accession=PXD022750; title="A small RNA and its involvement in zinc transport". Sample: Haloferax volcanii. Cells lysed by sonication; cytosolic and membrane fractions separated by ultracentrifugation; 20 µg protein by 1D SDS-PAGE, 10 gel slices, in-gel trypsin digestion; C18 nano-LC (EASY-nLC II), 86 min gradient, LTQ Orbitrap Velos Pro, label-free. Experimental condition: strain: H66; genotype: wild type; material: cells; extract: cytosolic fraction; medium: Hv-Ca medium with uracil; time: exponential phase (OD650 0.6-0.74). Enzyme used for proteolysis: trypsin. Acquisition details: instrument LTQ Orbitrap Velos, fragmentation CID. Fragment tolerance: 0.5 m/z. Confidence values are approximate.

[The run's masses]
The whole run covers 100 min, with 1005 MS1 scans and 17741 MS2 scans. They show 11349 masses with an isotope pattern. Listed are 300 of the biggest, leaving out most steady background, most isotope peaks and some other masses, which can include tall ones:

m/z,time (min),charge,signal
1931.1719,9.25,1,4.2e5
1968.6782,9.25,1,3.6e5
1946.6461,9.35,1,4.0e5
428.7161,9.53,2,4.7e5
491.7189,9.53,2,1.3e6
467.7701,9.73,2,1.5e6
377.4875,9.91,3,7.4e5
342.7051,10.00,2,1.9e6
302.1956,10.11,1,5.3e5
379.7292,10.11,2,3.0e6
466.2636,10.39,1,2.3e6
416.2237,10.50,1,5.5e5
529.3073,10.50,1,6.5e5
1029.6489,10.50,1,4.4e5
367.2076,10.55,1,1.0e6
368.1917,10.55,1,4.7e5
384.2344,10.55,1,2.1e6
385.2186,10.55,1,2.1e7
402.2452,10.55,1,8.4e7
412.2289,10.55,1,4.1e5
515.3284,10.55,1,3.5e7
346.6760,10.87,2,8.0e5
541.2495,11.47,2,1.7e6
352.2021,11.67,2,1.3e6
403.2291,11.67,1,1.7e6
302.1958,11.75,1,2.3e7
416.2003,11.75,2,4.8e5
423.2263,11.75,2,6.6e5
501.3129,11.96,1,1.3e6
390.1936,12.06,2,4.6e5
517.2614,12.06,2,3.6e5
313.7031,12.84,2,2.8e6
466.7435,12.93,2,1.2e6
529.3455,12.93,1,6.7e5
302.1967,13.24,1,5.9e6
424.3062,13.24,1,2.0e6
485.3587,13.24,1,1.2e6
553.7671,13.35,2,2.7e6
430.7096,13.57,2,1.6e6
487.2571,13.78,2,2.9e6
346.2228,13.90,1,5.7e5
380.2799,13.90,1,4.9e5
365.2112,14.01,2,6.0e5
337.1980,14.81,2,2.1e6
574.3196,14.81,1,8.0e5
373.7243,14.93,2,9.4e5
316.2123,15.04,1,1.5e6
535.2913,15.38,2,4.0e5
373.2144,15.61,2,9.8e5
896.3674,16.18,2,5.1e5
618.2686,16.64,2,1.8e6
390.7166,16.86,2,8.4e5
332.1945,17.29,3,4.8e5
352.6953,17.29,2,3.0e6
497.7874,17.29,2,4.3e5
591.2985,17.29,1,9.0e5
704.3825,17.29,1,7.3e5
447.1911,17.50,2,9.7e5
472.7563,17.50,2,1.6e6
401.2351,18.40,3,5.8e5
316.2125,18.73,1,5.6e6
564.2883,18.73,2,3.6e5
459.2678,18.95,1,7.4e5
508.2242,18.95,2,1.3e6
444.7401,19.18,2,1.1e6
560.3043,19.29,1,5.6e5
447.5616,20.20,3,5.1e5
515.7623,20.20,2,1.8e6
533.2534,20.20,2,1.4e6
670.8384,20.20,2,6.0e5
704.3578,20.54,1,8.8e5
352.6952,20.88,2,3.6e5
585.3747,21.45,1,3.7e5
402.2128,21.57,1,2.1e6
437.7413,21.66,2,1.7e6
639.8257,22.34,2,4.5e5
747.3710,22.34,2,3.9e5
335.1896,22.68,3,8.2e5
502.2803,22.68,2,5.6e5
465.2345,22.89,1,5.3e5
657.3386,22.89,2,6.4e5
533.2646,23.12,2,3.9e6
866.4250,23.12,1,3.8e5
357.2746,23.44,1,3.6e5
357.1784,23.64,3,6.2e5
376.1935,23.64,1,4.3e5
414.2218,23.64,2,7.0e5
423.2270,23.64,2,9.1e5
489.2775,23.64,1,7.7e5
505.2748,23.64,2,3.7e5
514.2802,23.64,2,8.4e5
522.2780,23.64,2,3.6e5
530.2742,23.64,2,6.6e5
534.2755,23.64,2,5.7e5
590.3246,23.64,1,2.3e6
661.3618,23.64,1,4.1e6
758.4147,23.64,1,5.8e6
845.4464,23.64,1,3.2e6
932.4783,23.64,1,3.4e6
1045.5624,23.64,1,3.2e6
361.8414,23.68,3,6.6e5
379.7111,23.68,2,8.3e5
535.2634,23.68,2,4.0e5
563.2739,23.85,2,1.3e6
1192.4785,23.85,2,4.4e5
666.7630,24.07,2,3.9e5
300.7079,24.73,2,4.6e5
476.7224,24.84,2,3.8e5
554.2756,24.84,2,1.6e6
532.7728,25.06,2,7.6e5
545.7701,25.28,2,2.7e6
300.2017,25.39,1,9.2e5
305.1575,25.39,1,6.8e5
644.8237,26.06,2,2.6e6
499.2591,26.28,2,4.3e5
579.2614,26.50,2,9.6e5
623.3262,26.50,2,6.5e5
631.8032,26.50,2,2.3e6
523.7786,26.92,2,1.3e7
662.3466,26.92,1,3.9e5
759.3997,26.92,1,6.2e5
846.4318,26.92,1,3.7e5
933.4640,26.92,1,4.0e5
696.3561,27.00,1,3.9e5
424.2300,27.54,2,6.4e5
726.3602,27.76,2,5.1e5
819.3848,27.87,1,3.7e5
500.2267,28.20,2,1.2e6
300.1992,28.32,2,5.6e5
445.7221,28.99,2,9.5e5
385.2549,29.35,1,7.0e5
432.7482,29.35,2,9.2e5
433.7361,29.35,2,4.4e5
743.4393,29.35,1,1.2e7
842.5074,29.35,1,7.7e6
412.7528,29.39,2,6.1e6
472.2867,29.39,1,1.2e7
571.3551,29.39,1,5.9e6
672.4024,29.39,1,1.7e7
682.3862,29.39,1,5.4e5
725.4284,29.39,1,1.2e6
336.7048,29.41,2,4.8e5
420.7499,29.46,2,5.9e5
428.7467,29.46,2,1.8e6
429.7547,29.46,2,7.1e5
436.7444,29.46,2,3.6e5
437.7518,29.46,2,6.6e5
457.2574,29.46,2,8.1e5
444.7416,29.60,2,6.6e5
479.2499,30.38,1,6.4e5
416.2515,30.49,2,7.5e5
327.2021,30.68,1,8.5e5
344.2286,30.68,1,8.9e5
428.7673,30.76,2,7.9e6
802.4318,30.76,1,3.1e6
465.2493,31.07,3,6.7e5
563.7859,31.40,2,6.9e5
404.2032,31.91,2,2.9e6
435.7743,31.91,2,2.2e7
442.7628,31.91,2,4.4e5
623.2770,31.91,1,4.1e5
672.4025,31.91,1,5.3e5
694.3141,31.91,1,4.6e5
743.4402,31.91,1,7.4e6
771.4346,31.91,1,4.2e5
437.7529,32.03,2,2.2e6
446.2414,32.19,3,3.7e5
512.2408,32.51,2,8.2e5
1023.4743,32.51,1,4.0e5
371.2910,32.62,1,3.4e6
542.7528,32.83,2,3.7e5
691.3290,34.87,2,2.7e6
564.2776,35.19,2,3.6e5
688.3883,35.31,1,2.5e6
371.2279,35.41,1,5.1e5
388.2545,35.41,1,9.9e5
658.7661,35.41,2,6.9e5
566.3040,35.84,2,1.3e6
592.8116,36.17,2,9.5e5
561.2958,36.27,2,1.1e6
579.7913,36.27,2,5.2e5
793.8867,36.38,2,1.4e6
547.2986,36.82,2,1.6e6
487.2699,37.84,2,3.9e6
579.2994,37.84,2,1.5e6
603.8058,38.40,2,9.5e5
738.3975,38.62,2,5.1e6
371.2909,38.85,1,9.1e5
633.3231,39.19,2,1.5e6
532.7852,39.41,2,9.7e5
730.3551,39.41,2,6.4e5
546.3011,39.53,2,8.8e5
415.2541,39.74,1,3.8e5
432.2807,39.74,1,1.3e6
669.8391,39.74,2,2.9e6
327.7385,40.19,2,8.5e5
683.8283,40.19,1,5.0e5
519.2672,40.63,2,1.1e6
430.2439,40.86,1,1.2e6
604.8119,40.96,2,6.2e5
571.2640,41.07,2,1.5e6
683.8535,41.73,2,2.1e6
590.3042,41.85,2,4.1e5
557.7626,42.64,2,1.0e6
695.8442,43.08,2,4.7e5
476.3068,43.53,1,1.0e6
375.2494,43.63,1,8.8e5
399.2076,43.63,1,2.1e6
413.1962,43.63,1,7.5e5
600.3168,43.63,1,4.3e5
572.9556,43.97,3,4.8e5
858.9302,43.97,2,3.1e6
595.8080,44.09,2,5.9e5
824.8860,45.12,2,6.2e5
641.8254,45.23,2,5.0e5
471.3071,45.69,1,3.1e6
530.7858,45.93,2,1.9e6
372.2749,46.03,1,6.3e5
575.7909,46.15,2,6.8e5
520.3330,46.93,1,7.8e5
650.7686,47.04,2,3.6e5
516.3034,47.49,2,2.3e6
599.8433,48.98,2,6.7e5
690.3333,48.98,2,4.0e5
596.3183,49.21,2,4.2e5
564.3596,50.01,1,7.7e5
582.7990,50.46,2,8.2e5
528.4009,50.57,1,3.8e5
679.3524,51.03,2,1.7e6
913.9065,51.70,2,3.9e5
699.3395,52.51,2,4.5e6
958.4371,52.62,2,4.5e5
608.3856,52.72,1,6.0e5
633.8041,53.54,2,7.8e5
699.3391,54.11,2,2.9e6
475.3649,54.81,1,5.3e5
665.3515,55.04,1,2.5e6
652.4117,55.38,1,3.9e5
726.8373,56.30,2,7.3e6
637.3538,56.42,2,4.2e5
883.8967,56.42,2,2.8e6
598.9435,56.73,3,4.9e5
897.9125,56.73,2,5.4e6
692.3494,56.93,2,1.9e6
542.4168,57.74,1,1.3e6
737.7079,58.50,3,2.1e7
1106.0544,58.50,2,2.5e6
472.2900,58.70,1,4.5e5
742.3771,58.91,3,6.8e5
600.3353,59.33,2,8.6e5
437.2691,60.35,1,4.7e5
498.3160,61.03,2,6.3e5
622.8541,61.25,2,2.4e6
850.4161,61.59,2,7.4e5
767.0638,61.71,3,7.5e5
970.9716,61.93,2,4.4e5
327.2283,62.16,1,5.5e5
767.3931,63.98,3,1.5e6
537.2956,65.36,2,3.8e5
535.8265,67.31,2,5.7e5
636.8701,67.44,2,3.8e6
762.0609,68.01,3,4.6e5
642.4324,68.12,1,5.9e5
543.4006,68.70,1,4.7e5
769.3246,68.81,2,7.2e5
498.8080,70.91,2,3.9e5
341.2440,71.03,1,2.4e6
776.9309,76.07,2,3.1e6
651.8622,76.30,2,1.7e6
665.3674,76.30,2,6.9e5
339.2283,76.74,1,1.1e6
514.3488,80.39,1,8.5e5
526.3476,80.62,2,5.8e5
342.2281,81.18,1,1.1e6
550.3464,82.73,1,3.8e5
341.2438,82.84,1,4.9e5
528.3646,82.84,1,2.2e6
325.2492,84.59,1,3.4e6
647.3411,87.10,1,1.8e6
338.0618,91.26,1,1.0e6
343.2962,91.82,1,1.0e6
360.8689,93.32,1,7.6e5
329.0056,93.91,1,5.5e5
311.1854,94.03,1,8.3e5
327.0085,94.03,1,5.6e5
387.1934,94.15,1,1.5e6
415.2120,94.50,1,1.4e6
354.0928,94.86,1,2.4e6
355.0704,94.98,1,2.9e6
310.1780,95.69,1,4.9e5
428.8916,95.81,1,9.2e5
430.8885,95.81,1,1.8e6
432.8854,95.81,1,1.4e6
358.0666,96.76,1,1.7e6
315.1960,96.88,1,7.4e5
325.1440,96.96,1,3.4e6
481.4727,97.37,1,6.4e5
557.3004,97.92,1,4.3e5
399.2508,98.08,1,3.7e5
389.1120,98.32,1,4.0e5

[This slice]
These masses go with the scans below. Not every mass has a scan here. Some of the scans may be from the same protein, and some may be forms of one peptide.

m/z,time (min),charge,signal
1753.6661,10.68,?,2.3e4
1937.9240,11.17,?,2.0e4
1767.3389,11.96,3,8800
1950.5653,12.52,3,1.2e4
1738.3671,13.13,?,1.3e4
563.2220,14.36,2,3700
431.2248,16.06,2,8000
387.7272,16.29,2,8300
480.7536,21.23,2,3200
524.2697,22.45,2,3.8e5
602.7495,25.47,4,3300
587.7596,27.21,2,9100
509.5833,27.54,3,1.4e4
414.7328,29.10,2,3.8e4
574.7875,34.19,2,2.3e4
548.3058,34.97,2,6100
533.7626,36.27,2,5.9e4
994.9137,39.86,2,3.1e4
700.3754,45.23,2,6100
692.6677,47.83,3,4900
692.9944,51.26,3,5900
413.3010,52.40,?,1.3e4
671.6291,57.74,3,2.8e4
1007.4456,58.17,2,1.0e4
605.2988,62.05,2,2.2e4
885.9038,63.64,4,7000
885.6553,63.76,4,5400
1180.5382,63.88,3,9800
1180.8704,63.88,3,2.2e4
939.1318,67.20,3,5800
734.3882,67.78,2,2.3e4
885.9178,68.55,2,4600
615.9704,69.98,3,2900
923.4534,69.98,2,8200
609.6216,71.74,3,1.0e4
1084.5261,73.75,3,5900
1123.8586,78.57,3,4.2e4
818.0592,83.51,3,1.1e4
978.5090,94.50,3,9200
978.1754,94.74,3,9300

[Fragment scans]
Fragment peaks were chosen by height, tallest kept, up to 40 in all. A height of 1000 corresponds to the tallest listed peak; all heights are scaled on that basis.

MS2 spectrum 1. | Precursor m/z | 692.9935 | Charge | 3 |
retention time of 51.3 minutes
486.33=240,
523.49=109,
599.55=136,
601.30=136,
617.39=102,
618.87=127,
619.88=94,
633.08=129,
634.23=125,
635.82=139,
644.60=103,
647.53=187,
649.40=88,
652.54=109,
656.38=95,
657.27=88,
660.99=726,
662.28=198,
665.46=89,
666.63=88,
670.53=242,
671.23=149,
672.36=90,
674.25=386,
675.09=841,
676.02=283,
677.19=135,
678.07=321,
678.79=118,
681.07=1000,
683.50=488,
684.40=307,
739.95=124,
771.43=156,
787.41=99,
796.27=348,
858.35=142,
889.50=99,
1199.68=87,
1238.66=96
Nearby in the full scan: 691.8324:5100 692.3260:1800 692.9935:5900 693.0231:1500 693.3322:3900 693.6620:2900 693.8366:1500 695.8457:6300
Proposed peptide: DALDAGHTSYTSSN[Deamidated]GIPELK 85%
Source protein: Aminotransferase (JK351_10345, A0A8T5C094)
Ion assignments: 796.27 y15++ or b16++, 486.33 y4 or b5, 662.28 b7-H2O, 771.43 y7, 858.35 y8, 601.30 b12-H2O++, 599.55 y5, 739.95 b15++, 787.41 b16-H2O++ or y15-H2O++, 889.50 y17++, 656.38 y6

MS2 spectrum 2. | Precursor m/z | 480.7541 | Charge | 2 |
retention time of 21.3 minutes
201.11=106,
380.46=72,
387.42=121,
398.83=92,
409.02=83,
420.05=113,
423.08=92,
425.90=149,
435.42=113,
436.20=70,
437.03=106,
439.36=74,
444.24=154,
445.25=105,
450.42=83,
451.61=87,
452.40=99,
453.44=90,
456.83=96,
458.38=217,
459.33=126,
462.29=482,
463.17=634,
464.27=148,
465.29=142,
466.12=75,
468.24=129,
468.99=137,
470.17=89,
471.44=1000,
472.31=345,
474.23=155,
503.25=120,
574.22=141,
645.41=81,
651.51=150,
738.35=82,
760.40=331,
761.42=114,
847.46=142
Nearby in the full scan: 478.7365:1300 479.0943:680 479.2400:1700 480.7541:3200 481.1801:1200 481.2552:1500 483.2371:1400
Proposed peptide: ISDAAGDIAK 99%
Source protein: Potassium channel protein (FQA18_10905, A0A558GA25)
Ion assignments: 471.44 precursor-H2O++, 760.40 y8, 458.38 b5, 847.46 y9, 574.22 y6, 503.25 y5, 761.42 y8 isotope, 201.11 b2, 645.41 y7

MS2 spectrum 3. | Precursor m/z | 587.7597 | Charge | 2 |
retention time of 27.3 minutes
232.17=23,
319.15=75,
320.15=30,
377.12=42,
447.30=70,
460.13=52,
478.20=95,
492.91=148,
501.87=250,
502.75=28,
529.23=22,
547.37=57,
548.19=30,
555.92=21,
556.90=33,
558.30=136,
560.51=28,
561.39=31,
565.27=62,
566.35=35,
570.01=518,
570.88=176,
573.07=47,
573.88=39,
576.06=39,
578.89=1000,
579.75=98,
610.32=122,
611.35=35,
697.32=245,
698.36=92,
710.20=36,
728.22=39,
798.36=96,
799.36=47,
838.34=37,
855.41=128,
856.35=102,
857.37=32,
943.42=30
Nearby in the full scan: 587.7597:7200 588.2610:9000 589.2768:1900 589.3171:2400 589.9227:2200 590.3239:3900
Proposed peptide: GDFGTSYQSGR 99%
Source protein: ABC transporter permease (JK351_14500, A0A8T5D1R1)
Ion assignments: 578.89 precursor-H2O++, 501.87 y9++, 697.32 y6, 492.91 y9-H2O++, 855.41 y8, 610.32 y5, 856.35 b8, 798.36 y7, 478.20 b5, 698.36 y6 isotope, 319.15 y3, 447.30 y4, 565.27 b6, 460.13 b5-H2O, 799.36 y7 isotope, 377.12 b4, 728.22 b7, 710.20 b7-H2O, 611.35 y5 isotope, 857.37 b8 isotope, 943.42 b9, 320.15 b3, 232.17 y2

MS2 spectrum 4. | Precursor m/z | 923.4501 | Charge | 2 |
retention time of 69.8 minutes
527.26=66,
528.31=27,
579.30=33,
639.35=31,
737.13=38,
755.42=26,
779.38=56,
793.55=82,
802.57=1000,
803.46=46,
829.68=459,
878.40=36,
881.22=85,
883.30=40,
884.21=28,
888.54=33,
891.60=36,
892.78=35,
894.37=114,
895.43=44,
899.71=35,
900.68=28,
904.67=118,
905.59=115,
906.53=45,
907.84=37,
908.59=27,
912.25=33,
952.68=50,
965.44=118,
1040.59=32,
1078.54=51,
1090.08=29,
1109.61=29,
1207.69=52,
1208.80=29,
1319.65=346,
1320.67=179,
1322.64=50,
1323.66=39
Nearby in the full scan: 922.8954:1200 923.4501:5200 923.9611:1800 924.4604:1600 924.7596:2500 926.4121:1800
Proposed peptide: LEPALDELADTVSDETK 99%
Source protein: Aminotransferase (JK351_10345, A0A8T5C094)
Ion assignments: 802.57 y15++, 965.44 y9, 894.37 y8, 793.55 y15-H2O++, 779.38 y7, 1207.69 y11, 1078.54 y10, 1322.64 y12, 895.43 y8 isotope, 1323.66 y12 isotope, 579.30 y5, 639.35 b6, 1208.80 y11 isotope

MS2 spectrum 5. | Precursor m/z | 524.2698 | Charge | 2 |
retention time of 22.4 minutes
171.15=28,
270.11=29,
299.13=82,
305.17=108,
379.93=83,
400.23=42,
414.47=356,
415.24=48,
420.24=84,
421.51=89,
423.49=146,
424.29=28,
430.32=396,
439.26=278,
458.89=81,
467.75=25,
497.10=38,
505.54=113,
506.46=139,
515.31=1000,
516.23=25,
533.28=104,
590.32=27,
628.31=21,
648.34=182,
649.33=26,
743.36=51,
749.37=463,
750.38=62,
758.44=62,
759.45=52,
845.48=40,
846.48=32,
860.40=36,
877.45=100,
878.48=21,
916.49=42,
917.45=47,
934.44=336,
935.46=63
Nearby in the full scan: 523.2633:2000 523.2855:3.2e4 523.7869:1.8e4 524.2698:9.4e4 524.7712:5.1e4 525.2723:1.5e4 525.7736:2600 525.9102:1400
Proposed peptide: IGQTDLDGTK 99%
Source protein: Small ribosomal subunit protein uS13 (rps13, A0A8T5CY04)
Ion assignments: 515.31 precursor-H2O++, 749.37 y7, 430.32 y8-H2O++, 934.44 y9, 439.26 y8++, 648.34 y6, 305.17 y3, 533.28 y5, 877.45 y8, 420.24 y4, 299.13 b3, 458.89 y9-H2O++, 935.46 y9 isotope, 750.38 y7 isotope, 743.36 b7, 917.45 y9-NH3, 400.23 b4, 916.49 y9-H2O, 860.40 y8-NH3, 171.15 b2, 649.33 y6 isotope, 467.75 y9++, 878.48 y8 isotope, 628.31 b6

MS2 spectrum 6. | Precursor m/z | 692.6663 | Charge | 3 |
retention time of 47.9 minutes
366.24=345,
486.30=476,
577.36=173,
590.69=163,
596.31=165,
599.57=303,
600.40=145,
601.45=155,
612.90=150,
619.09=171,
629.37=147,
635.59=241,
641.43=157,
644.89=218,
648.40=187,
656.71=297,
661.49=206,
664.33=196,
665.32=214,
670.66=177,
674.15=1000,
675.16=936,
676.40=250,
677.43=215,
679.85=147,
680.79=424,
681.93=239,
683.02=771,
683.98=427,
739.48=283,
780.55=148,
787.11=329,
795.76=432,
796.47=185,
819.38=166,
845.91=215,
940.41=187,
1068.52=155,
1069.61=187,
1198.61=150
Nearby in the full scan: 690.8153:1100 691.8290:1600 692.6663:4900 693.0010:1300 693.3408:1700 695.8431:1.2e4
Relative to scan 1, the neutral mass is about 0.98 Da lighter. Shared peaks include that scan's b15++, y5 and y6.
Proposed peptide: DALDAGHTSYTSSNGIPELK 90%
Source protein: Aminotransferase (JK351_10345, A0A8T5C094)
Ion assignments: 486.30 b5 or y4, 795.76 y15++ or b16++, 787.11 b16-H2O++ or y15-H2O++, 599.57 y5, 656.71 y6, 739.48 b15++, 644.89 b13-H2O++, 648.40 y12++, 601.45 b12-H2O++, 600.40 y5 isotope

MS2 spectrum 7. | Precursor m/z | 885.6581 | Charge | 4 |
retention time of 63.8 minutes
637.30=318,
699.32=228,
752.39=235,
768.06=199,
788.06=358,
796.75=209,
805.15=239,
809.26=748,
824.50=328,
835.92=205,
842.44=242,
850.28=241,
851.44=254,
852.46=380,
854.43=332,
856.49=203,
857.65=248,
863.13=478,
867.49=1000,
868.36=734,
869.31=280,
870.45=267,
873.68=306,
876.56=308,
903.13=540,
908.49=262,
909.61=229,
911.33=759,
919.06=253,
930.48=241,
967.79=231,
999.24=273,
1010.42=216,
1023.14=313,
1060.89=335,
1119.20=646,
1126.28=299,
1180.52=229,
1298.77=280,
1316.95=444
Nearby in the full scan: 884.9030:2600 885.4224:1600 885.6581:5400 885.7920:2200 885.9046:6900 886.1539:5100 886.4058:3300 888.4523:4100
Proposed peptide: DGLGGASFASEDLAEDAETEDRPAVQVGDPYTEK 90%
Source protein: Phosphoribosylformylglycinamidine synthase subunit PurL (purL, A0A558GFG7)
Ion assignments: 809.26 y7, 1119.20 b22++, 903.13 y16++, 1316.95 b26++, 852.46 y15++, 788.06 y14++, 1060.89 y19++, 637.30 y5, 908.49 y8, 919.06 b19++, 850.28 y23+++, 752.39 y6, 967.79 y17++

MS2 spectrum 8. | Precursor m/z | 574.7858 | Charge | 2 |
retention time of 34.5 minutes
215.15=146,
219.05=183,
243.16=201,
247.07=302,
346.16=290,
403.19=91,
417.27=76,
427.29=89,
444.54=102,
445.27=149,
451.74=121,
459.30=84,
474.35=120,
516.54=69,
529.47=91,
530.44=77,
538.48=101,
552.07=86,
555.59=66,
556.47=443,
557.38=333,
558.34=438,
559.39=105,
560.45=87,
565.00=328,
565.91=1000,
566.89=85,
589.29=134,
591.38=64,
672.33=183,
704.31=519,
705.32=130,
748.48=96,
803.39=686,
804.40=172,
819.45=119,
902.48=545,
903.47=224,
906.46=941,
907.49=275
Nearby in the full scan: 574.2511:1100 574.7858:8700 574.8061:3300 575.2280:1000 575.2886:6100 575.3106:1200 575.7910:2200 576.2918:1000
Proposed peptide: VFVVDDANNR 99%
Source protein: Type IV pilin (JK351_04675, A0A8T5BZI9)
Ion assignments: 565.91 precursor-H2O++, 803.39 y7, 902.48 y8, 704.31 y6, 247.07 b2, 346.16 b3, 903.47 y8 isotope, 219.05 a2, 804.40 y7 isotope, 445.27 b4, 589.29 y5, 705.32 y6 isotope, 451.74 y8++, 474.35 y4, 403.19 y3, 427.29 b4-H2O, 417.27 a4, 516.54 y9-H2O++

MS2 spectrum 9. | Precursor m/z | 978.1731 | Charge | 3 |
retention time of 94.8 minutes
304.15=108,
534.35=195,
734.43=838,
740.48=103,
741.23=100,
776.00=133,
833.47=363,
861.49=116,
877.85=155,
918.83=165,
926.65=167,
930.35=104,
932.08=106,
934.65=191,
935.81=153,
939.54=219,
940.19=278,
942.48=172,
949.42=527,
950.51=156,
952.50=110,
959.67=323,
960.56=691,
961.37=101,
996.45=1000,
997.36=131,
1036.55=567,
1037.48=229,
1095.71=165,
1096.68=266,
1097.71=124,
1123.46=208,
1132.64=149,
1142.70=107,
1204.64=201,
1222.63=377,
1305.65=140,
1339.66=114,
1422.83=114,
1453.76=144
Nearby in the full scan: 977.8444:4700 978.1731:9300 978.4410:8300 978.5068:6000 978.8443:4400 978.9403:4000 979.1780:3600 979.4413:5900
Proposed peptide: EIIIEAAWGLGEAVVSGTVSPDNYVVSR isolated at M+1 45%; else EIIIEAAWGLGEAVVSGTVSPDN[Deamidated]YVVSR 15%
Either deamidation, or the instrument picked a heavier isotope.
Source protein: Phosphoenolpyruvate synthase (ppsA, A0A558G8R4), if the peptide is right
Ion assignments (best match): 1036.55 y9, 949.42 y8, 1096.68 b10 or y21++, 1037.48 y9 isotope, 939.54 b19-H2O++, 926.65 b8, 918.83 y18++, 950.51 y8 isotope, 740.48 b7 or y14++

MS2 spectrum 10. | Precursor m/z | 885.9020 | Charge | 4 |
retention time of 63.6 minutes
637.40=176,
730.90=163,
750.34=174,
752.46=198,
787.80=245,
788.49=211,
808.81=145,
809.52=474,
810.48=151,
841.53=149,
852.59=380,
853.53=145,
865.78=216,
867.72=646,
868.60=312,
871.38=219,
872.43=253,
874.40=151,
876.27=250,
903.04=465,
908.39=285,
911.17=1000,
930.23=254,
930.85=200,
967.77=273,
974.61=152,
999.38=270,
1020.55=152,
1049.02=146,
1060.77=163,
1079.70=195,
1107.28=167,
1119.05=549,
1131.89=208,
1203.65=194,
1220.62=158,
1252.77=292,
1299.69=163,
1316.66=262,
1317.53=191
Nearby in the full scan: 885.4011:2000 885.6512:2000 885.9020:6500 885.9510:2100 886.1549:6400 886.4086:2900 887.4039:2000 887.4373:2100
Proposed peptide: DGLGGASFASEDLAEDAETEDRPAVQVGDPYTEK isolated at M+1 30%
Source protein: Phosphoribosylformylglycinamidine synthase subunit PurL (purL, A0A558GFG7), if the peptide is right
Ion assignments: 1119.05 b22++, 809.52 y7, 903.04 y16++, 852.59 y15++, 1252.77 b25++, 908.39 y8, 967.77 y17++, 1316.66 b26++, 752.46 y6, 637.40 y5, 1060.77 y19++, 1220.62 b13, 974.61 b20-H2O++ or b11-H2O, 810.48 y7 isotope

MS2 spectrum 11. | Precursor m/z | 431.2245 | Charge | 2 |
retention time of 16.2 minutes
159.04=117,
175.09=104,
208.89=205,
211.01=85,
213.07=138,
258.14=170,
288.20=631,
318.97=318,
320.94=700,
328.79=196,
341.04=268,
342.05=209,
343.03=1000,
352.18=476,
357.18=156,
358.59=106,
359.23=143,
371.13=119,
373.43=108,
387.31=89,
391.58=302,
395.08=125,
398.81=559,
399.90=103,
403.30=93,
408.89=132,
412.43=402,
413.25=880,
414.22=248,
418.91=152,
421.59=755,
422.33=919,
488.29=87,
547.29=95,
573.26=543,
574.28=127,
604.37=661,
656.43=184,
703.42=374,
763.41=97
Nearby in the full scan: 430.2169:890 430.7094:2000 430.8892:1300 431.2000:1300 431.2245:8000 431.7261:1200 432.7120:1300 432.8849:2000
Proposed peptide: SAVGDGSIR 90%
Source protein: Hydrogenase maturation nickel metallochaperone HypA (JK351_16140, A0A8T5CQV6)
Ion assignments: 422.33 precursor-H2O++, 604.37 y6, 288.20 y2, 352.18 y7++, 703.42 y7, 258.14 b3, 357.18 y3-H2O, 159.04 b2, 175.09 y1, 547.29 y5

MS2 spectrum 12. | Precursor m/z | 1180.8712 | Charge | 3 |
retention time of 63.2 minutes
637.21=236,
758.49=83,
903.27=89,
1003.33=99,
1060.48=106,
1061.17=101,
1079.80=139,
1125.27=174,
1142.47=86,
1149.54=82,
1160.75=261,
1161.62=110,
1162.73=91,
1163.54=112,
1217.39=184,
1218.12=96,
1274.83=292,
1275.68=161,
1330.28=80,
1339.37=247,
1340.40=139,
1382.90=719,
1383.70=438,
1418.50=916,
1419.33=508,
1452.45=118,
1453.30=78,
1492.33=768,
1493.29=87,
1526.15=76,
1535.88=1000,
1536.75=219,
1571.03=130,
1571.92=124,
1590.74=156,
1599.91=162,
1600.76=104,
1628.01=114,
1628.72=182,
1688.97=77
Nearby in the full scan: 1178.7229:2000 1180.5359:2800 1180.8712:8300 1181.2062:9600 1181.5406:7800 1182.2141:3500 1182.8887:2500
Proposed peptide: DGLGGASFASEDLAEDAETEDRPAVQVGDPYTEK isolated at M+1 35%; else DGLGGASFASEDLAEDAETEDRPAVQ[Deamidated]VGDPYTEK 30%
Either deamidation, or the instrument picked a heavier isotope.
Source protein: Phosphoribosylformylglycinamidine synthase subunit PurL (purL, A0A558GFG7), if the peptide is right
Ion assignments (best match): 1418.50 y26++, 1382.90 y25++, 1274.83 y23++, 1160.75 y21++, 1339.37 y24++, 637.21 y5, 1217.39 y22++, 1125.27 y20++, 1571.03 y29++, 1452.45 b29++, 1628.01 y31++, 1060.48 y19++, 1003.33 y18++, 903.27 y16++, 1142.47 y33+++, 758.49 b9-H2O, 1330.28 y24-H2O++, 1526.15 y28-H2O++

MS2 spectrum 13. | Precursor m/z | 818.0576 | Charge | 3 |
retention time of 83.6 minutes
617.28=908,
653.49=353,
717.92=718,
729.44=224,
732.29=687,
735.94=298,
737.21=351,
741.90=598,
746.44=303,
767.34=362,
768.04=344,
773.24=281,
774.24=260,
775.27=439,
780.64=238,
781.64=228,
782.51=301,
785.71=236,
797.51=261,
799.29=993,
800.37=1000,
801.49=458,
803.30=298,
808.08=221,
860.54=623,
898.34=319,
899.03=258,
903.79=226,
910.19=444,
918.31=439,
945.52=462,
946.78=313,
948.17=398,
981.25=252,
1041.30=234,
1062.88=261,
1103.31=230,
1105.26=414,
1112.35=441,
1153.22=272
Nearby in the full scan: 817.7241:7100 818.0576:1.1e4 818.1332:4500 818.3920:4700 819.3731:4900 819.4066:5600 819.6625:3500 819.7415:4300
Proposed peptide: DLPAFDLEDAFEAVVSDPNTASK isolated at M+1 60%
Source protein: Phosphoribosylformylglycinamidine synthase subunit PurL (purL, A0A558GFG7), if the peptide is right
Ion assignments: 617.28 y6, 717.92 b13++, 732.29 y7, 860.54 b16++, 1112.35 y21++, 918.31 y9, 767.34 b14++, 1153.22 b22++, 808.08 b15-H2O++

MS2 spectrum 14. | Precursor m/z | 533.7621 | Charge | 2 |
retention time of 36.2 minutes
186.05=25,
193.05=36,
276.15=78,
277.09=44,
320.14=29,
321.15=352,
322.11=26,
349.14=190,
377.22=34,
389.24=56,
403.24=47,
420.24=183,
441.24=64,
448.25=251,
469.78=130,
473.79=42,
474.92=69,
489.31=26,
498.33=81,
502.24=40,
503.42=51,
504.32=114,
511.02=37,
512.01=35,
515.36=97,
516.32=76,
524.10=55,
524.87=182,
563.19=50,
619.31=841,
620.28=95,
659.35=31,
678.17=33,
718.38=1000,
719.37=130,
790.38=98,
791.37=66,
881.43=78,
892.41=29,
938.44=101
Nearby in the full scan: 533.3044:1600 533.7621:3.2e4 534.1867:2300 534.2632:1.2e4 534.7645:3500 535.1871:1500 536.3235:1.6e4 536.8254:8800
Proposed peptide: AGGYVDDLTR 99%
Source protein: ABC transporter permease (JK351_14500, A0A8T5D1R1)
Ion assignments: 718.38 y6, 619.31 y5, 321.15 a4, 448.25 b5, 349.14 b4, 420.24 a5, 524.87 precursor-H2O++, 719.37 y6 isotope, 469.78 y8++, 504.32 y4, 938.44 y8, 620.28 y5 isotope, 498.33 y9++, 881.43 y7, 276.15 y2, 791.37 b8, 441.24 y7++, 389.24 y3, 563.19 b6, 678.17 b7, 892.41 b9, 186.05 b3

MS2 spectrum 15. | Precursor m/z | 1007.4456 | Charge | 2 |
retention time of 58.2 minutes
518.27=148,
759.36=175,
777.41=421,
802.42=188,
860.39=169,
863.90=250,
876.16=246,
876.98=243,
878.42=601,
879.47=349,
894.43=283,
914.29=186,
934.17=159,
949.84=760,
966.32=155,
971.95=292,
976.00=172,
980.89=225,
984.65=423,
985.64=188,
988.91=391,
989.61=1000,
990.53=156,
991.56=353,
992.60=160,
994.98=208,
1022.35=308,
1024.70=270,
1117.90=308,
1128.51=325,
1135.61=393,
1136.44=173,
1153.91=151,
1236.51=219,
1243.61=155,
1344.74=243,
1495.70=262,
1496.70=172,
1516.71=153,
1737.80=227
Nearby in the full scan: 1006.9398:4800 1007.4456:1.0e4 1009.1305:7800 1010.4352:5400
Proposed peptide: DFFSGDTDHITGSDLEEK isolated at M+1 99%
Source protein: Small ribosomal subunit protein uS13 (rps13, A0A8T5CY04)
Ion assignments: 949.84 y17++, 878.42 y8, 777.41 y7, 1135.61 b10, 991.56 y9, 879.47 y8 isotope, 1128.51 y10, 1022.35 b9, 1495.70 b14, 876.16 y16++, 1344.74 y12, 1737.80 b16, 1236.51 b11, 802.42 y15++, 1136.44 b10 isotope, 1496.70 b14 isotope, 860.39 y8-H2O or b16-H2O++, 992.60 y9 isotope, 934.17 b17++, 1243.61 y11, 1516.71 y14, 518.27 y4

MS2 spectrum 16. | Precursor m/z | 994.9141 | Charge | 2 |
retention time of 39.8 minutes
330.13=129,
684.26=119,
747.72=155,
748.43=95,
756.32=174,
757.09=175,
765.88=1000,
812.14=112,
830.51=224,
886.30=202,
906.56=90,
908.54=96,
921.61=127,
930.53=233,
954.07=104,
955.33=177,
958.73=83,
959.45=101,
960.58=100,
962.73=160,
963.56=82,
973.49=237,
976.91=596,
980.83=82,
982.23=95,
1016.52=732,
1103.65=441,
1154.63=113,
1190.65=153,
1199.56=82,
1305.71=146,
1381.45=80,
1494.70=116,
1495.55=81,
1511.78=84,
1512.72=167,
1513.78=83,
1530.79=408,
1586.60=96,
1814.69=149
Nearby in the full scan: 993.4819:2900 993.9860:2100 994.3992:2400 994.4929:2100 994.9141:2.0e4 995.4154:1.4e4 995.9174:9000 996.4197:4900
Proposed peptide: [Acetyl]-SAEEPQDSSPEEEEDLR 99%
Source protein: Small ribosomal subunit protein uS13 (rps13, A0A8T5CY04)
Ion assignments: 765.88 y13++, 1016.52 y8, 1103.65 y9, 1530.79 y13, 973.49 b9, 930.53 y16++, 830.51 y14++, 886.30 b8, 955.33 b9-H2O, 757.09 y13-H2O++, 1512.72 y13-H2O, 1190.65 y10, 1814.69 b16, 1305.71 y11, 330.13 b3, 921.61 y16-H2O++, 684.26 b6, 1586.60 b14, 1513.78 y13-H2O isotope, 1199.56 b11

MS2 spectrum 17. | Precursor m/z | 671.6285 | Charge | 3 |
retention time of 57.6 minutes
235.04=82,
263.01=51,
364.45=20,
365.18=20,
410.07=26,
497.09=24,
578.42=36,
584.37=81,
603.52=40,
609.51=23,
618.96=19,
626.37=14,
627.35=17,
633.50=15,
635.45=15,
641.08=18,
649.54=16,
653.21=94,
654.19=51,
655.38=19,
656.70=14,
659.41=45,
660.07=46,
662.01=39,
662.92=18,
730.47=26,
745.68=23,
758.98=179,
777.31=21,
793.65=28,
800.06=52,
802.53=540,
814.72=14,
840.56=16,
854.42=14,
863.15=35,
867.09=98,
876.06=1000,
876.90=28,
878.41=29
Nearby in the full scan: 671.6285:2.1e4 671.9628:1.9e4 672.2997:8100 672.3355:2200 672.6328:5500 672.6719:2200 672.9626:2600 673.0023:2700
Proposed peptide: DFFSGDTDHITGSDLEEK 90%
Source protein: Small ribosomal subunit protein uS13 (rps13, A0A8T5CY04)
Ion assignments: 876.06 y16++, 802.53 y15++, 758.98 y14++, 867.09 y16-H2O++ or b8-H2O, 235.04 a2, 584.37 y16+++, 263.01 b2, 878.41 y8, 730.47 y13++, 410.07 b3, 497.09 b4, 777.31 y7

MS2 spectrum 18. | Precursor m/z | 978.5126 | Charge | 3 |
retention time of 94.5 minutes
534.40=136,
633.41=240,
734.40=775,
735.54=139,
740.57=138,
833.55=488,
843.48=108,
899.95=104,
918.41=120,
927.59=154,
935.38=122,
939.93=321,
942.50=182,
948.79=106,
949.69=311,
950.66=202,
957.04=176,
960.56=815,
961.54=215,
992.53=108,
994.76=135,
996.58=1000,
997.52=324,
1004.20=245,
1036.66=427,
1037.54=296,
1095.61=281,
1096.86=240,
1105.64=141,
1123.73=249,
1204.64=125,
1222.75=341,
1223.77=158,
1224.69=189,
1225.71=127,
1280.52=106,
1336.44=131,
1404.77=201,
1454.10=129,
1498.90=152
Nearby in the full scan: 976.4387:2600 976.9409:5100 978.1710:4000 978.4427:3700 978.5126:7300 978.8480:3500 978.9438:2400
Proposed peptide: EIIIEAAWGLGEAVVSGTVSPDNYVVSR isolated at M+2 60%
Source protein: Phosphoenolpyruvate synthase (ppsA, A0A558G8R4), if the peptide is right
Ion assignments: 1036.66 y9, 939.93 b19-H2O++, 949.69 y8, 1037.54 y9 isotope, 950.66 y8 isotope, 740.57 b7 or y14++, 994.76 y20-H2O++, 948.79 b19++

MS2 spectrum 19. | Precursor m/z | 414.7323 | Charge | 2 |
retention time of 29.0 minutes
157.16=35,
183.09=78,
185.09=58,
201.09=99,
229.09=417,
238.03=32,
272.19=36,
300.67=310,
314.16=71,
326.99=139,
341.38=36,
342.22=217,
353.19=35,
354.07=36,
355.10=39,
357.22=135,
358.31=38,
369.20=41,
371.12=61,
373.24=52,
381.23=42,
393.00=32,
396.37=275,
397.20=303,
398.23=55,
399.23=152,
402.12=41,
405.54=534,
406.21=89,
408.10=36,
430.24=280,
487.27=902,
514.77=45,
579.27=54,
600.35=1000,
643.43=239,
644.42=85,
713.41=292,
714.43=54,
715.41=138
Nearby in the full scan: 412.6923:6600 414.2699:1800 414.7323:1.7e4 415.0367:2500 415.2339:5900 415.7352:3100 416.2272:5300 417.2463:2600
Proposed peptide: IDIGGTRP 99%
Source protein: ABC transporter permease (JK351_14500, A0A8T5D1R1)
Ion assignments: 600.35 y6, 487.27 y5, 405.54 precursor-H2O++, 229.09 b2, 300.67 y6++, 713.41 b7, 430.24 y4, 342.22 b3, 399.23 b4, 715.41 y7, 357.22 b7++, 201.09 a2, 314.16 a3, 714.43 b7 isotope, 373.24 y3, 381.23 b4-H2O, 272.19 y2

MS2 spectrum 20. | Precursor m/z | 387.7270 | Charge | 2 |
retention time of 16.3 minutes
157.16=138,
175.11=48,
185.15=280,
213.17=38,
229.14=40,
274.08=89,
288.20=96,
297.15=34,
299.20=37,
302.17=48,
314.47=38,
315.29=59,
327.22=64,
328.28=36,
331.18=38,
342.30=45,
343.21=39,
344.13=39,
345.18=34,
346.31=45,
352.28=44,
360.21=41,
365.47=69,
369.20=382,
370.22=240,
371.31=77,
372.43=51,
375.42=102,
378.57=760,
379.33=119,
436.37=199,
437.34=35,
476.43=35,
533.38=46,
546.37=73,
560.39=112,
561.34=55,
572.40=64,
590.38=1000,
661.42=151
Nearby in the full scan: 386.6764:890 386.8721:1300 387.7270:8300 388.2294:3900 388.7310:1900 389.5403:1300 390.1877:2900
Proposed peptide: LAGGTLSR 99%
Source protein: Aminotransferase (JK351_10345, A0A8T5C094)
Ion assignments: 590.38 y6, 378.57 precursor-H2O++, 185.15 b2, 661.42 y7, 157.16 a2 or y1-H2O, 375.42 y3, 175.11 y1, 533.38 y5, 299.20 b4, 476.43 y4

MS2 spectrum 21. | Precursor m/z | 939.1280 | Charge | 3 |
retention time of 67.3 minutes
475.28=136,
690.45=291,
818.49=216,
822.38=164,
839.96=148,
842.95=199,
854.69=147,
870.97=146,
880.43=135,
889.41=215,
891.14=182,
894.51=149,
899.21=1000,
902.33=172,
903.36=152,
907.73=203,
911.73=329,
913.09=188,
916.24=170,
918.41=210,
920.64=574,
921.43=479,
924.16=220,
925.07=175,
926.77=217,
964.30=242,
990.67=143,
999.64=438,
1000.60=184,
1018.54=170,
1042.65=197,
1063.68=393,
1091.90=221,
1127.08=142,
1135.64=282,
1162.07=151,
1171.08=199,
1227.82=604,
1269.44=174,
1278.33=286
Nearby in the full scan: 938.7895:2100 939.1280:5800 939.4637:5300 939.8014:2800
Proposed peptide: DTLAM[Oxidation]IASENHVSEAVLEAQGSALTNK 90%
Source protein: Serine hydroxymethyltransferase (glyA1, D4GXG2)
Ion assignments: 899.21 b17++, 1227.82 b24++, 1063.68 b20++, 690.45 y7, 1278.33 b25++, 1135.64 b22++, 964.30 b18++, 818.49 y8, 889.41 y9, 842.95 b16++, 1171.08 b23++, 1042.65 y20++, 1018.54 y10, 1162.07 b23-H2O++, 475.28 y4

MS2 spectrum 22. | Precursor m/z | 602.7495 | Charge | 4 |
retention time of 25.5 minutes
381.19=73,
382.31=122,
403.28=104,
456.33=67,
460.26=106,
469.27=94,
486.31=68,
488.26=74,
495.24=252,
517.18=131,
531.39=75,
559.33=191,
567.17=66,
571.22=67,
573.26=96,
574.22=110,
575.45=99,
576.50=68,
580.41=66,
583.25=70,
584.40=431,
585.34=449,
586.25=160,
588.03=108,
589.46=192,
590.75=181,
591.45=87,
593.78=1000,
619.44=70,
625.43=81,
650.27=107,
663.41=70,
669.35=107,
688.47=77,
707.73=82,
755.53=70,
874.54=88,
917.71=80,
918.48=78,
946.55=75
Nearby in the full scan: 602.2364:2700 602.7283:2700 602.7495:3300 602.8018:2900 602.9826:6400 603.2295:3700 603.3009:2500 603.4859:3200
Proposed peptide: unidentified

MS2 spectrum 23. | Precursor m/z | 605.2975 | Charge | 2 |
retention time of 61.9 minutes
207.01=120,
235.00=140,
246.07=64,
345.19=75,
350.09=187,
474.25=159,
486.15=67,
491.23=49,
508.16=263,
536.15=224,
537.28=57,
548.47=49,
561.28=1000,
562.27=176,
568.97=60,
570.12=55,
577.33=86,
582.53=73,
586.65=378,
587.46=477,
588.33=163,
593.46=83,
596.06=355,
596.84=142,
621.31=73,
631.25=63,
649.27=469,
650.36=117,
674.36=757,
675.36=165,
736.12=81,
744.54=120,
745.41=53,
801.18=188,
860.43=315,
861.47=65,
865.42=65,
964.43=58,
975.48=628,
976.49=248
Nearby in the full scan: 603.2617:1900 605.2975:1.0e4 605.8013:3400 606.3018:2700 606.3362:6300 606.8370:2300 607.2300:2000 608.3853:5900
Proposed peptide: YADWLSEVAR 99%
Source protein: ABC transporter permease (JK351_14500, A0A8T5D1R1)
Ion assignments: 561.28 y5, 674.36 y6, 975.48 y8, 649.27 b5, 596.06 precursor-H2O++, 860.43 y7, 508.16 a4, 976.49 y8 isotope, 536.15 b4, 350.09 b3, 562.27 y5 isotope, 675.36 y6 isotope, 474.25 y4, 235.00 b2, 207.01 a2, 650.36 b5 isotope, 345.19 y3, 621.31 a5, 861.47 y7 isotope, 865.42 b7, 246.07 y2, 631.25 b5-H2O, 964.43 b8, 537.28 b4 isotope

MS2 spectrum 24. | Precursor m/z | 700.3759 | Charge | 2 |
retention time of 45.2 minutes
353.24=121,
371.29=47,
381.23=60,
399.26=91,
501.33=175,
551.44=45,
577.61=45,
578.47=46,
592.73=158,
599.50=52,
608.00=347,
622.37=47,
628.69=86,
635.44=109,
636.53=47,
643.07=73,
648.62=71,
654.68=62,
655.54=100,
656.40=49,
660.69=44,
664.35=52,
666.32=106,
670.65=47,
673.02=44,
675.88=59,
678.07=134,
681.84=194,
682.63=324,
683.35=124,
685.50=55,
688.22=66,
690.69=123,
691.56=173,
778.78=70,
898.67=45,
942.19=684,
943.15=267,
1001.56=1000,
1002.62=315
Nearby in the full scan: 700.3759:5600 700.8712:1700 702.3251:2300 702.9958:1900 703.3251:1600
Proposed peptide: ELGVPAVVGTGDGTK 90%
Source protein: Phosphoenolpyruvate synthase (ppsA, A0A558G8R4)
Ion assignments: 1001.56 y11, 1002.62 y11 isotope, 501.33 y11++, 691.56 precursor-H2O++, 635.44 y7, 666.32 b7, 399.26 b4, 381.23 b4-H2O, 636.53 y7 isotope, 371.29 a4, 578.47 y6

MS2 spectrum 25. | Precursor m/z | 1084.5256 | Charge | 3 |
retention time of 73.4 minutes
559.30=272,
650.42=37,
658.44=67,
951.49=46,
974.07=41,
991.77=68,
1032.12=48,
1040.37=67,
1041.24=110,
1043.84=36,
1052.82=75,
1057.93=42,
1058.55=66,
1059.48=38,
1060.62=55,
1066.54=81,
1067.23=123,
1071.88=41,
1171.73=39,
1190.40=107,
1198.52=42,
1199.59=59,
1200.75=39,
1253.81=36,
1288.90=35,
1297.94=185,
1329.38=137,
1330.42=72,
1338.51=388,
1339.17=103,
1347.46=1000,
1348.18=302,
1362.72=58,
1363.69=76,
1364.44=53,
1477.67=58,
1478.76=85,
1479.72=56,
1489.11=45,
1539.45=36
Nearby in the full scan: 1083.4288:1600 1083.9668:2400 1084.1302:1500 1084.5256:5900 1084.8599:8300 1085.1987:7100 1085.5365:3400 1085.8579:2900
Proposed peptide: DSHPDLTGGTAEEALESTGIVLNANTVPGETR 90%
Source protein: Serine hydroxymethyltransferase (glyA1, D4GXG2)
Ion assignments: 1347.46 b27++, 1338.51 b27-H2O++, 559.30 y5, 1297.94 b26++, 1041.24 b21++, 1190.40 b24++, 1363.69 b14-H2O, 991.77 b20++, 658.44 y6, 1058.55 y10, 1032.12 b21-H2O++, 1171.73 y11, 1059.48 y10 isotope, 1539.45 b31++

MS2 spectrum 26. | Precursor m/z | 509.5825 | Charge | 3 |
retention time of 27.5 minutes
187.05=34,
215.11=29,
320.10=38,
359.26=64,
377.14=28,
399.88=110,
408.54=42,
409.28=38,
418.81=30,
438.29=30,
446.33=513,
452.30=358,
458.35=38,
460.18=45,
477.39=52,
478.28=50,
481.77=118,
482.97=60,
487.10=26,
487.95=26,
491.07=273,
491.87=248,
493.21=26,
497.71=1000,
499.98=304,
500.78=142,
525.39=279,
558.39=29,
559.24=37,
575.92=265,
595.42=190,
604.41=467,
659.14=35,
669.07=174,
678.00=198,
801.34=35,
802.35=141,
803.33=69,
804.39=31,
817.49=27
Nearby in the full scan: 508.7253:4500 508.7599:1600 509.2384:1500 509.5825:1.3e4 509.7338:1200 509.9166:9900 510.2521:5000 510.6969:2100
Compared with scan 3, the neutral mass is about 352.22 Da heavier. The peaks in common include that scan's b3 and b4. Moved by the same mass, divided by the ion's charge: scan 3's y9++ to 678.00 (y12++ here).
Proposed peptide: GDFGTSYQSGRPVR 90%
Source protein: ABC transporter permease (JK351_14500, A0A8T5D1R1)
Ion assignments: 604.41 y11++, 452.30 y12+++, 525.39 y9++, 575.92 y10++, 678.00 y12++, 595.42 y11-H2O++, 669.07 y12-H2O++, 481.77 y8++, 460.18 b5-H2O, 320.10 b3, 377.14 b4

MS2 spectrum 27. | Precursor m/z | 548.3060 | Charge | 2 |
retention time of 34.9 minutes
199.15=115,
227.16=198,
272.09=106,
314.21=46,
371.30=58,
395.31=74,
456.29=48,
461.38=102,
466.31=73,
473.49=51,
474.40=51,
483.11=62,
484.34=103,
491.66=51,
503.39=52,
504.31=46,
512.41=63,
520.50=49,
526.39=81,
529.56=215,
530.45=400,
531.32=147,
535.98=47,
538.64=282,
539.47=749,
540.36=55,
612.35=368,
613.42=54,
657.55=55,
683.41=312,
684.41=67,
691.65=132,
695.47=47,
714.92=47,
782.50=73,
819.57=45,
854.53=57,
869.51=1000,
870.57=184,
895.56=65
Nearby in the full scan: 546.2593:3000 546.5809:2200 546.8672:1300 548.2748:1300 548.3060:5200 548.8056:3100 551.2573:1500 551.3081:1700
Proposed peptide: IISVAGYSGTK 99%
Source protein: Large ribosomal subunit protein uL14 (rpl14, A0A558GB51)
Ion assignments: 869.51 y9, 539.47 precursor-H2O++, 612.35 y6, 683.41 y7, 227.16 b2, 870.57 y9 isotope, 199.15 a2, 484.34 b5, 395.31 b4-H2O, 466.31 b5-H2O, 782.50 y8, 684.41 y7 isotope, 613.42 y6 isotope, 314.21 b3

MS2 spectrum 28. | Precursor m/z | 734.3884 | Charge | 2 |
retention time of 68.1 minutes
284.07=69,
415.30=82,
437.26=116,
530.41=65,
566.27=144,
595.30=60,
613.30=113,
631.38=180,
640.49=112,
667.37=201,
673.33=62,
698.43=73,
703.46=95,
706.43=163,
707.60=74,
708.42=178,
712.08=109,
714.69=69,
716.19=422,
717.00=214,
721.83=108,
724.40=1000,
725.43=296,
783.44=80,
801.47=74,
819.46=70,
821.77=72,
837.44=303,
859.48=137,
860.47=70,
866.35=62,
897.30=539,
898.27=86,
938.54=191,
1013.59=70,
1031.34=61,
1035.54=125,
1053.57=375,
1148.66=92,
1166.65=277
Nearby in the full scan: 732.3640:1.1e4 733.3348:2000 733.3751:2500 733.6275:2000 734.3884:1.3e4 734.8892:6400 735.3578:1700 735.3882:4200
Proposed peptide: TSILDTLGTEYVR 99%
Source protein: ABC transporter permease (JK351_14500, A0A8T5D1R1)
Ion assignments: 724.40 y6, 1053.57 y9, 837.44 y7, 1166.65 y10, 667.37 y5, 938.54 y8, 631.38 b6, 706.43 y6-H2O, 566.27 y4, 1035.54 y9-H2O, 437.26 y3, 613.30 b6-H2O, 640.49 y11++, 1148.66 y10-H2O, 415.30 b4, 783.44 b8-H2O, 707.60 y6-H2O isotope, 801.47 b8, 1013.59 b10-H2O, 819.46 y7-H2O, 284.07 b3-H2O, 530.41 b5

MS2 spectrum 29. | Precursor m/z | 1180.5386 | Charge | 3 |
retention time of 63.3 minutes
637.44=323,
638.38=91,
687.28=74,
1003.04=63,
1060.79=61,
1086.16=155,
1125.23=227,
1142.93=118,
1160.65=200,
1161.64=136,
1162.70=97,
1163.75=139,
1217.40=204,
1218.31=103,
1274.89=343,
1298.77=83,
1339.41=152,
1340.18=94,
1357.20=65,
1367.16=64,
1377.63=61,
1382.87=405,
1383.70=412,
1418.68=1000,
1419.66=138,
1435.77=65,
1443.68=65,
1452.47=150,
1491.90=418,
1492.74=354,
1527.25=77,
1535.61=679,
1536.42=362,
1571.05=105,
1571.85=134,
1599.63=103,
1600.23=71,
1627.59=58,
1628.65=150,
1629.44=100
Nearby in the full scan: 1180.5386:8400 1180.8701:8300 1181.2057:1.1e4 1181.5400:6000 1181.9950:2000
Proposed peptide: DGLGGASFASEDLAEDAETEDRPAVQVGDPYTEK 90%
Source protein: Phosphoribosylformylglycinamidine synthase subunit PurL (purL, A0A558GFG7)
Ion assignments: 1535.61 b16, 1491.90 y27++, 1382.87 y25++, 1536.42 b16 isotope, 1274.89 y23++, 637.44 y5, 1125.23 y20++, 1217.40 y22++, 1160.65 y21++, 1339.41 y24++, 1452.47 b29++, 1571.05 y29++, 1599.63 y30++, 638.38 y5 isotope, 687.28 b8-H2O, 1357.20 b27-H2O++, 1003.04 y18++, 1627.59 y31++

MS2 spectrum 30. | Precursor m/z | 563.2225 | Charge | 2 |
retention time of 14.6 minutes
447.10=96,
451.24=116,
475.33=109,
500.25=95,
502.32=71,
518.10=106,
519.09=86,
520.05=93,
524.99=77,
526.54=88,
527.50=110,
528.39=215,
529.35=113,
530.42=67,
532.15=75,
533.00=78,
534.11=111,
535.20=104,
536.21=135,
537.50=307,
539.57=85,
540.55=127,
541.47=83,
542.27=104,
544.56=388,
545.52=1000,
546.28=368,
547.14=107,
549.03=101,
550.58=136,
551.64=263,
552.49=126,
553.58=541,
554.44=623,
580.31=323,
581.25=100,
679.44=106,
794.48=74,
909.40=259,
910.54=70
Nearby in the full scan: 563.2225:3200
Proposed peptide: TDDDVEEM[Oxidation]R 99%
Source protein: Aminotransferase (JK351_10345, A0A8T5C094)
Ion assignments: 554.44 precursor-H2O++, 580.31 y4, 909.40 y7, 451.24 y3, 679.44 y5, 581.25 y4 isotope, 447.10 b4, 794.48 y6, 910.54 y7 isotope

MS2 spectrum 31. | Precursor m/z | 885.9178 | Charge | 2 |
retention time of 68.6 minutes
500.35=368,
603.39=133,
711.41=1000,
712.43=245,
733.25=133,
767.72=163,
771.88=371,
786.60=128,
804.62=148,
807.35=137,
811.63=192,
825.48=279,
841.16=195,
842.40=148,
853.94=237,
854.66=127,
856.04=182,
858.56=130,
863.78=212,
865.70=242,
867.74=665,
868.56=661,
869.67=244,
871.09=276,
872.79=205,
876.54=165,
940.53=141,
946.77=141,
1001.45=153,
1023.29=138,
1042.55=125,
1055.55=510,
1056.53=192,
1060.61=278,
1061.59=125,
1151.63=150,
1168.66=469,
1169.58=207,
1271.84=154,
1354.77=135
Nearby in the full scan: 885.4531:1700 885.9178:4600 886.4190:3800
Proposed peptide: DLSTWLDDNPNPEVR 99%
Source protein: Hydrogenase maturation nickel metallochaperone HypA (JK351_16140, A0A8T5CQV6)
Ion assignments: 711.41 y6, 1055.55 y9, 1168.66 y10, 771.88 y13++, 500.35 y4, 825.48 y7, 1060.61 b9, 712.43 y6 isotope, 1169.58 y10 isotope, 1056.53 y9 isotope, 1151.63 y10-NH3, 940.53 y8, 1354.77 y11, 603.39 b5, 1061.59 b9 isotope, 1042.55 b9-H2O

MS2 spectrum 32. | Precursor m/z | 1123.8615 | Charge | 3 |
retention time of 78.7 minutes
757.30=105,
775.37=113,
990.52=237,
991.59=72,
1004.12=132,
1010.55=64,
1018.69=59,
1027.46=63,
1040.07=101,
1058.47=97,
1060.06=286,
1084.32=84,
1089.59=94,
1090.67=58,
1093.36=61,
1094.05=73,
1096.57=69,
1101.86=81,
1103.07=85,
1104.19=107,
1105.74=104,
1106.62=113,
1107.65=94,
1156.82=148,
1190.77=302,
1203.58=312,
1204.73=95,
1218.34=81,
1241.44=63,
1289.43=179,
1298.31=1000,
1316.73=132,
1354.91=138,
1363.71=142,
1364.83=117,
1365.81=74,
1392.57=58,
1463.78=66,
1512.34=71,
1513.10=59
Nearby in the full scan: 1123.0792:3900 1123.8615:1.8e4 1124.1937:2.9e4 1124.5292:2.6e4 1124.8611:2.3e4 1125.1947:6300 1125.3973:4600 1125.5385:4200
Proposed peptide: SSATAEDLPDASFAGQQETFLNVTEEDLLDR 90%
Source protein: Phosphoenolpyruvate synthase (ppsA, A0A558G8R4)
Ion assignments: 1298.31 y23++, 1203.58 y10, 1190.77 b23++, 990.52 y8, 1156.82 y20++, 1363.71 b14, 1354.91 y24++, 1004.12 y17++, 1316.73 y11, 1364.83 b14 isotope, 775.37 b8, 1104.19 y19-H2O++, 757.30 b8-H2O, 1058.47 b11, 1204.73 y10 isotope, 1089.59 y9, 1084.32 b21++, 991.59 y8 isotope, 1512.34 y27++, 1463.78 y12, 1027.46 b20++, 1018.69 b20-H2O++, 1090.67 y9 isotope

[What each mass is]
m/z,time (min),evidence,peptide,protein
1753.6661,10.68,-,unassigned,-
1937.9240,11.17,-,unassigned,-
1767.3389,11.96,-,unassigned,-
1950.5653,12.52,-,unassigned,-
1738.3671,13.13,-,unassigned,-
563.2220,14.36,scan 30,TDDDVEEM[Oxidation]R,Aminotransferase (A0A8T5C094)
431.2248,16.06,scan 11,SAVGDGSIR,Hydrogenase maturation nickel metallochaperone HypA (A0A8T5CQV6)
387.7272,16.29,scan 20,LAGGTLSR,Aminotransferase (A0A8T5C094)
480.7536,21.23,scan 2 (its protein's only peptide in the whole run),ISDAAGDIAK,Potassium channel protein (A0A558GA25) (rests on one peptide)
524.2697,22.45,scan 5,IGQTDLDGTK,rps13
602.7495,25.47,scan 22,unassigned,-
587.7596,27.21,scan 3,GDFGTSYQSGR,ABC transporter permease (A0A8T5D1R1)
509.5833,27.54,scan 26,GDFGTSYQSGRPVR,ABC transporter permease (A0A8T5D1R1)
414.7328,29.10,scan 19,IDIGGTRP,ABC transporter permease (A0A8T5D1R1)
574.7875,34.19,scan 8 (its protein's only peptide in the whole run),VFVVDDANNR,Type IV pilin (A0A8T5BZI9) (rests on one peptide)
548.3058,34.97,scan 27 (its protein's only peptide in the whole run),IISVAGYSGTK,rpl14 (rests on one peptide)
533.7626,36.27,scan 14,AGGYVDDLTR,ABC transporter permease (A0A8T5D1R1)
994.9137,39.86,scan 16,[Acetyl]-SAEEPQDSSPEEEEDLR,rps13
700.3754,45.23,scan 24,ELGVPAVVGTGDGTK,ppsA
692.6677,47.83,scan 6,DALDAGHTSYTSSNGIPELK,Aminotransferase (A0A8T5C094)
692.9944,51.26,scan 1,DALDAGHTSYTSSN[Deamidated]GIPELK,Aminotransferase (A0A8T5C094)
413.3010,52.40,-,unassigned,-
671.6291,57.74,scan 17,DFFSGDTDHITGSDLEEK,rps13
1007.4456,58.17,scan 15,DFFSGDTDHITGSDLEEK isolated at M+1,rps13
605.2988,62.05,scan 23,YADWLSEVAR,ABC transporter permease (A0A8T5D1R1)
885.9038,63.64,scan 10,DGLGGASFASEDLAEDAETEDRPAVQVGDPYTEK isolated at M+1 (only a guess),"purL, if the peptide is right"
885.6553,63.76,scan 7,DGLGGASFASEDLAEDAETEDRPAVQVGDPYTEK,purL
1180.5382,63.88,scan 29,DGLGGASFASEDLAEDAETEDRPAVQVGDPYTEK,purL
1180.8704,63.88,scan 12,DGLGGASFASEDLAEDAETEDRPAVQVGDPYTEK isolated at M+1 (only a guess),"purL, if the peptide is right"
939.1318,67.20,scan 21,DTLAM[Oxidation]IASENHVSEAVLEAQGSALTNK,glyA1
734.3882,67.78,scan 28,TSILDTLGTEYVR,ABC transporter permease (A0A8T5D1R1)
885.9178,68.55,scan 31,DLSTWLDDNPNPEVR,Hydrogenase maturation nickel metallochaperone HypA (A0A8T5CQV6)
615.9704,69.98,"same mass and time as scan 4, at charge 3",LEPALDELADTVSDETK,Aminotransferase (A0A8T5C094)
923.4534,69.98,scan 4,LEPALDELADTVSDETK,Aminotransferase (A0A8T5C094)
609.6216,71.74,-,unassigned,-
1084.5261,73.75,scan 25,DSHPDLTGGTAEEALESTGIVLNANTVPGETR,glyA1
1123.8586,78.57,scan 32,SSATAEDLPDASFAGQQETFLNVTEEDLLDR,ppsA
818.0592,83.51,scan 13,DLPAFDLEDAFEAVVSDPNTASK isolated at M+1 (uncertain),"purL, if the peptide is right"
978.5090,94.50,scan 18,EIIIEAAWGLGEAVVSGTVSPDNYVVSR isolated at M+2 (uncertain),"ppsA, if the peptide is right"
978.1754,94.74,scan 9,EIIIEAAWGLGEAVVSGTVSPDNYVVSR isolated at M+1 (only a guess),"ppsA, if the peptide is right"

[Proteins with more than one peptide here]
- Scans 1, 4, 6, 20 and 30: 4 peptides of Aminotransferase (JK351_10345, A0A8T5C094). These scans cover residues 56-75, 134-141, 151-167 and 287-295 of its 384 residues.
- Scans 3, 14, 19, 23, 26 and 28: 6 peptides of ABC transporter permease (JK351_14500, A0A8T5D1R1). These scans cover residues 69-92, 128-137, 198-210 and 307-314 of its 314 residues.
- Scans 5, 15, 16 and 17: 3 peptides of Small ribosomal subunit protein uS13 (rps13, A0A8T5CY04). These scans cover residues 2-18, 23-32 and 96-113 of its 167 residues.
- Scans 11 and 31: 2 peptides of Hydrogenase maturation nickel metallochaperone HypA (JK351_16140, A0A8T5CQV6). These scans cover residues 57-65 and 164-178 of its 236 residues.
- Scans 21 and 25: 2 peptides of Serine hydroxymethyltransferase (glyA1, D4GXG2). These scans cover residues 26-52 and 321-352 of its 415 residues.
- Scans 24 and 32: 2 peptides of Phosphoenolpyruvate synthase (ppsA, A0A558G8R4). These scans cover residues 114-144 and 411-425 of its 761 residues. Scans 9 and 18 may belong here too.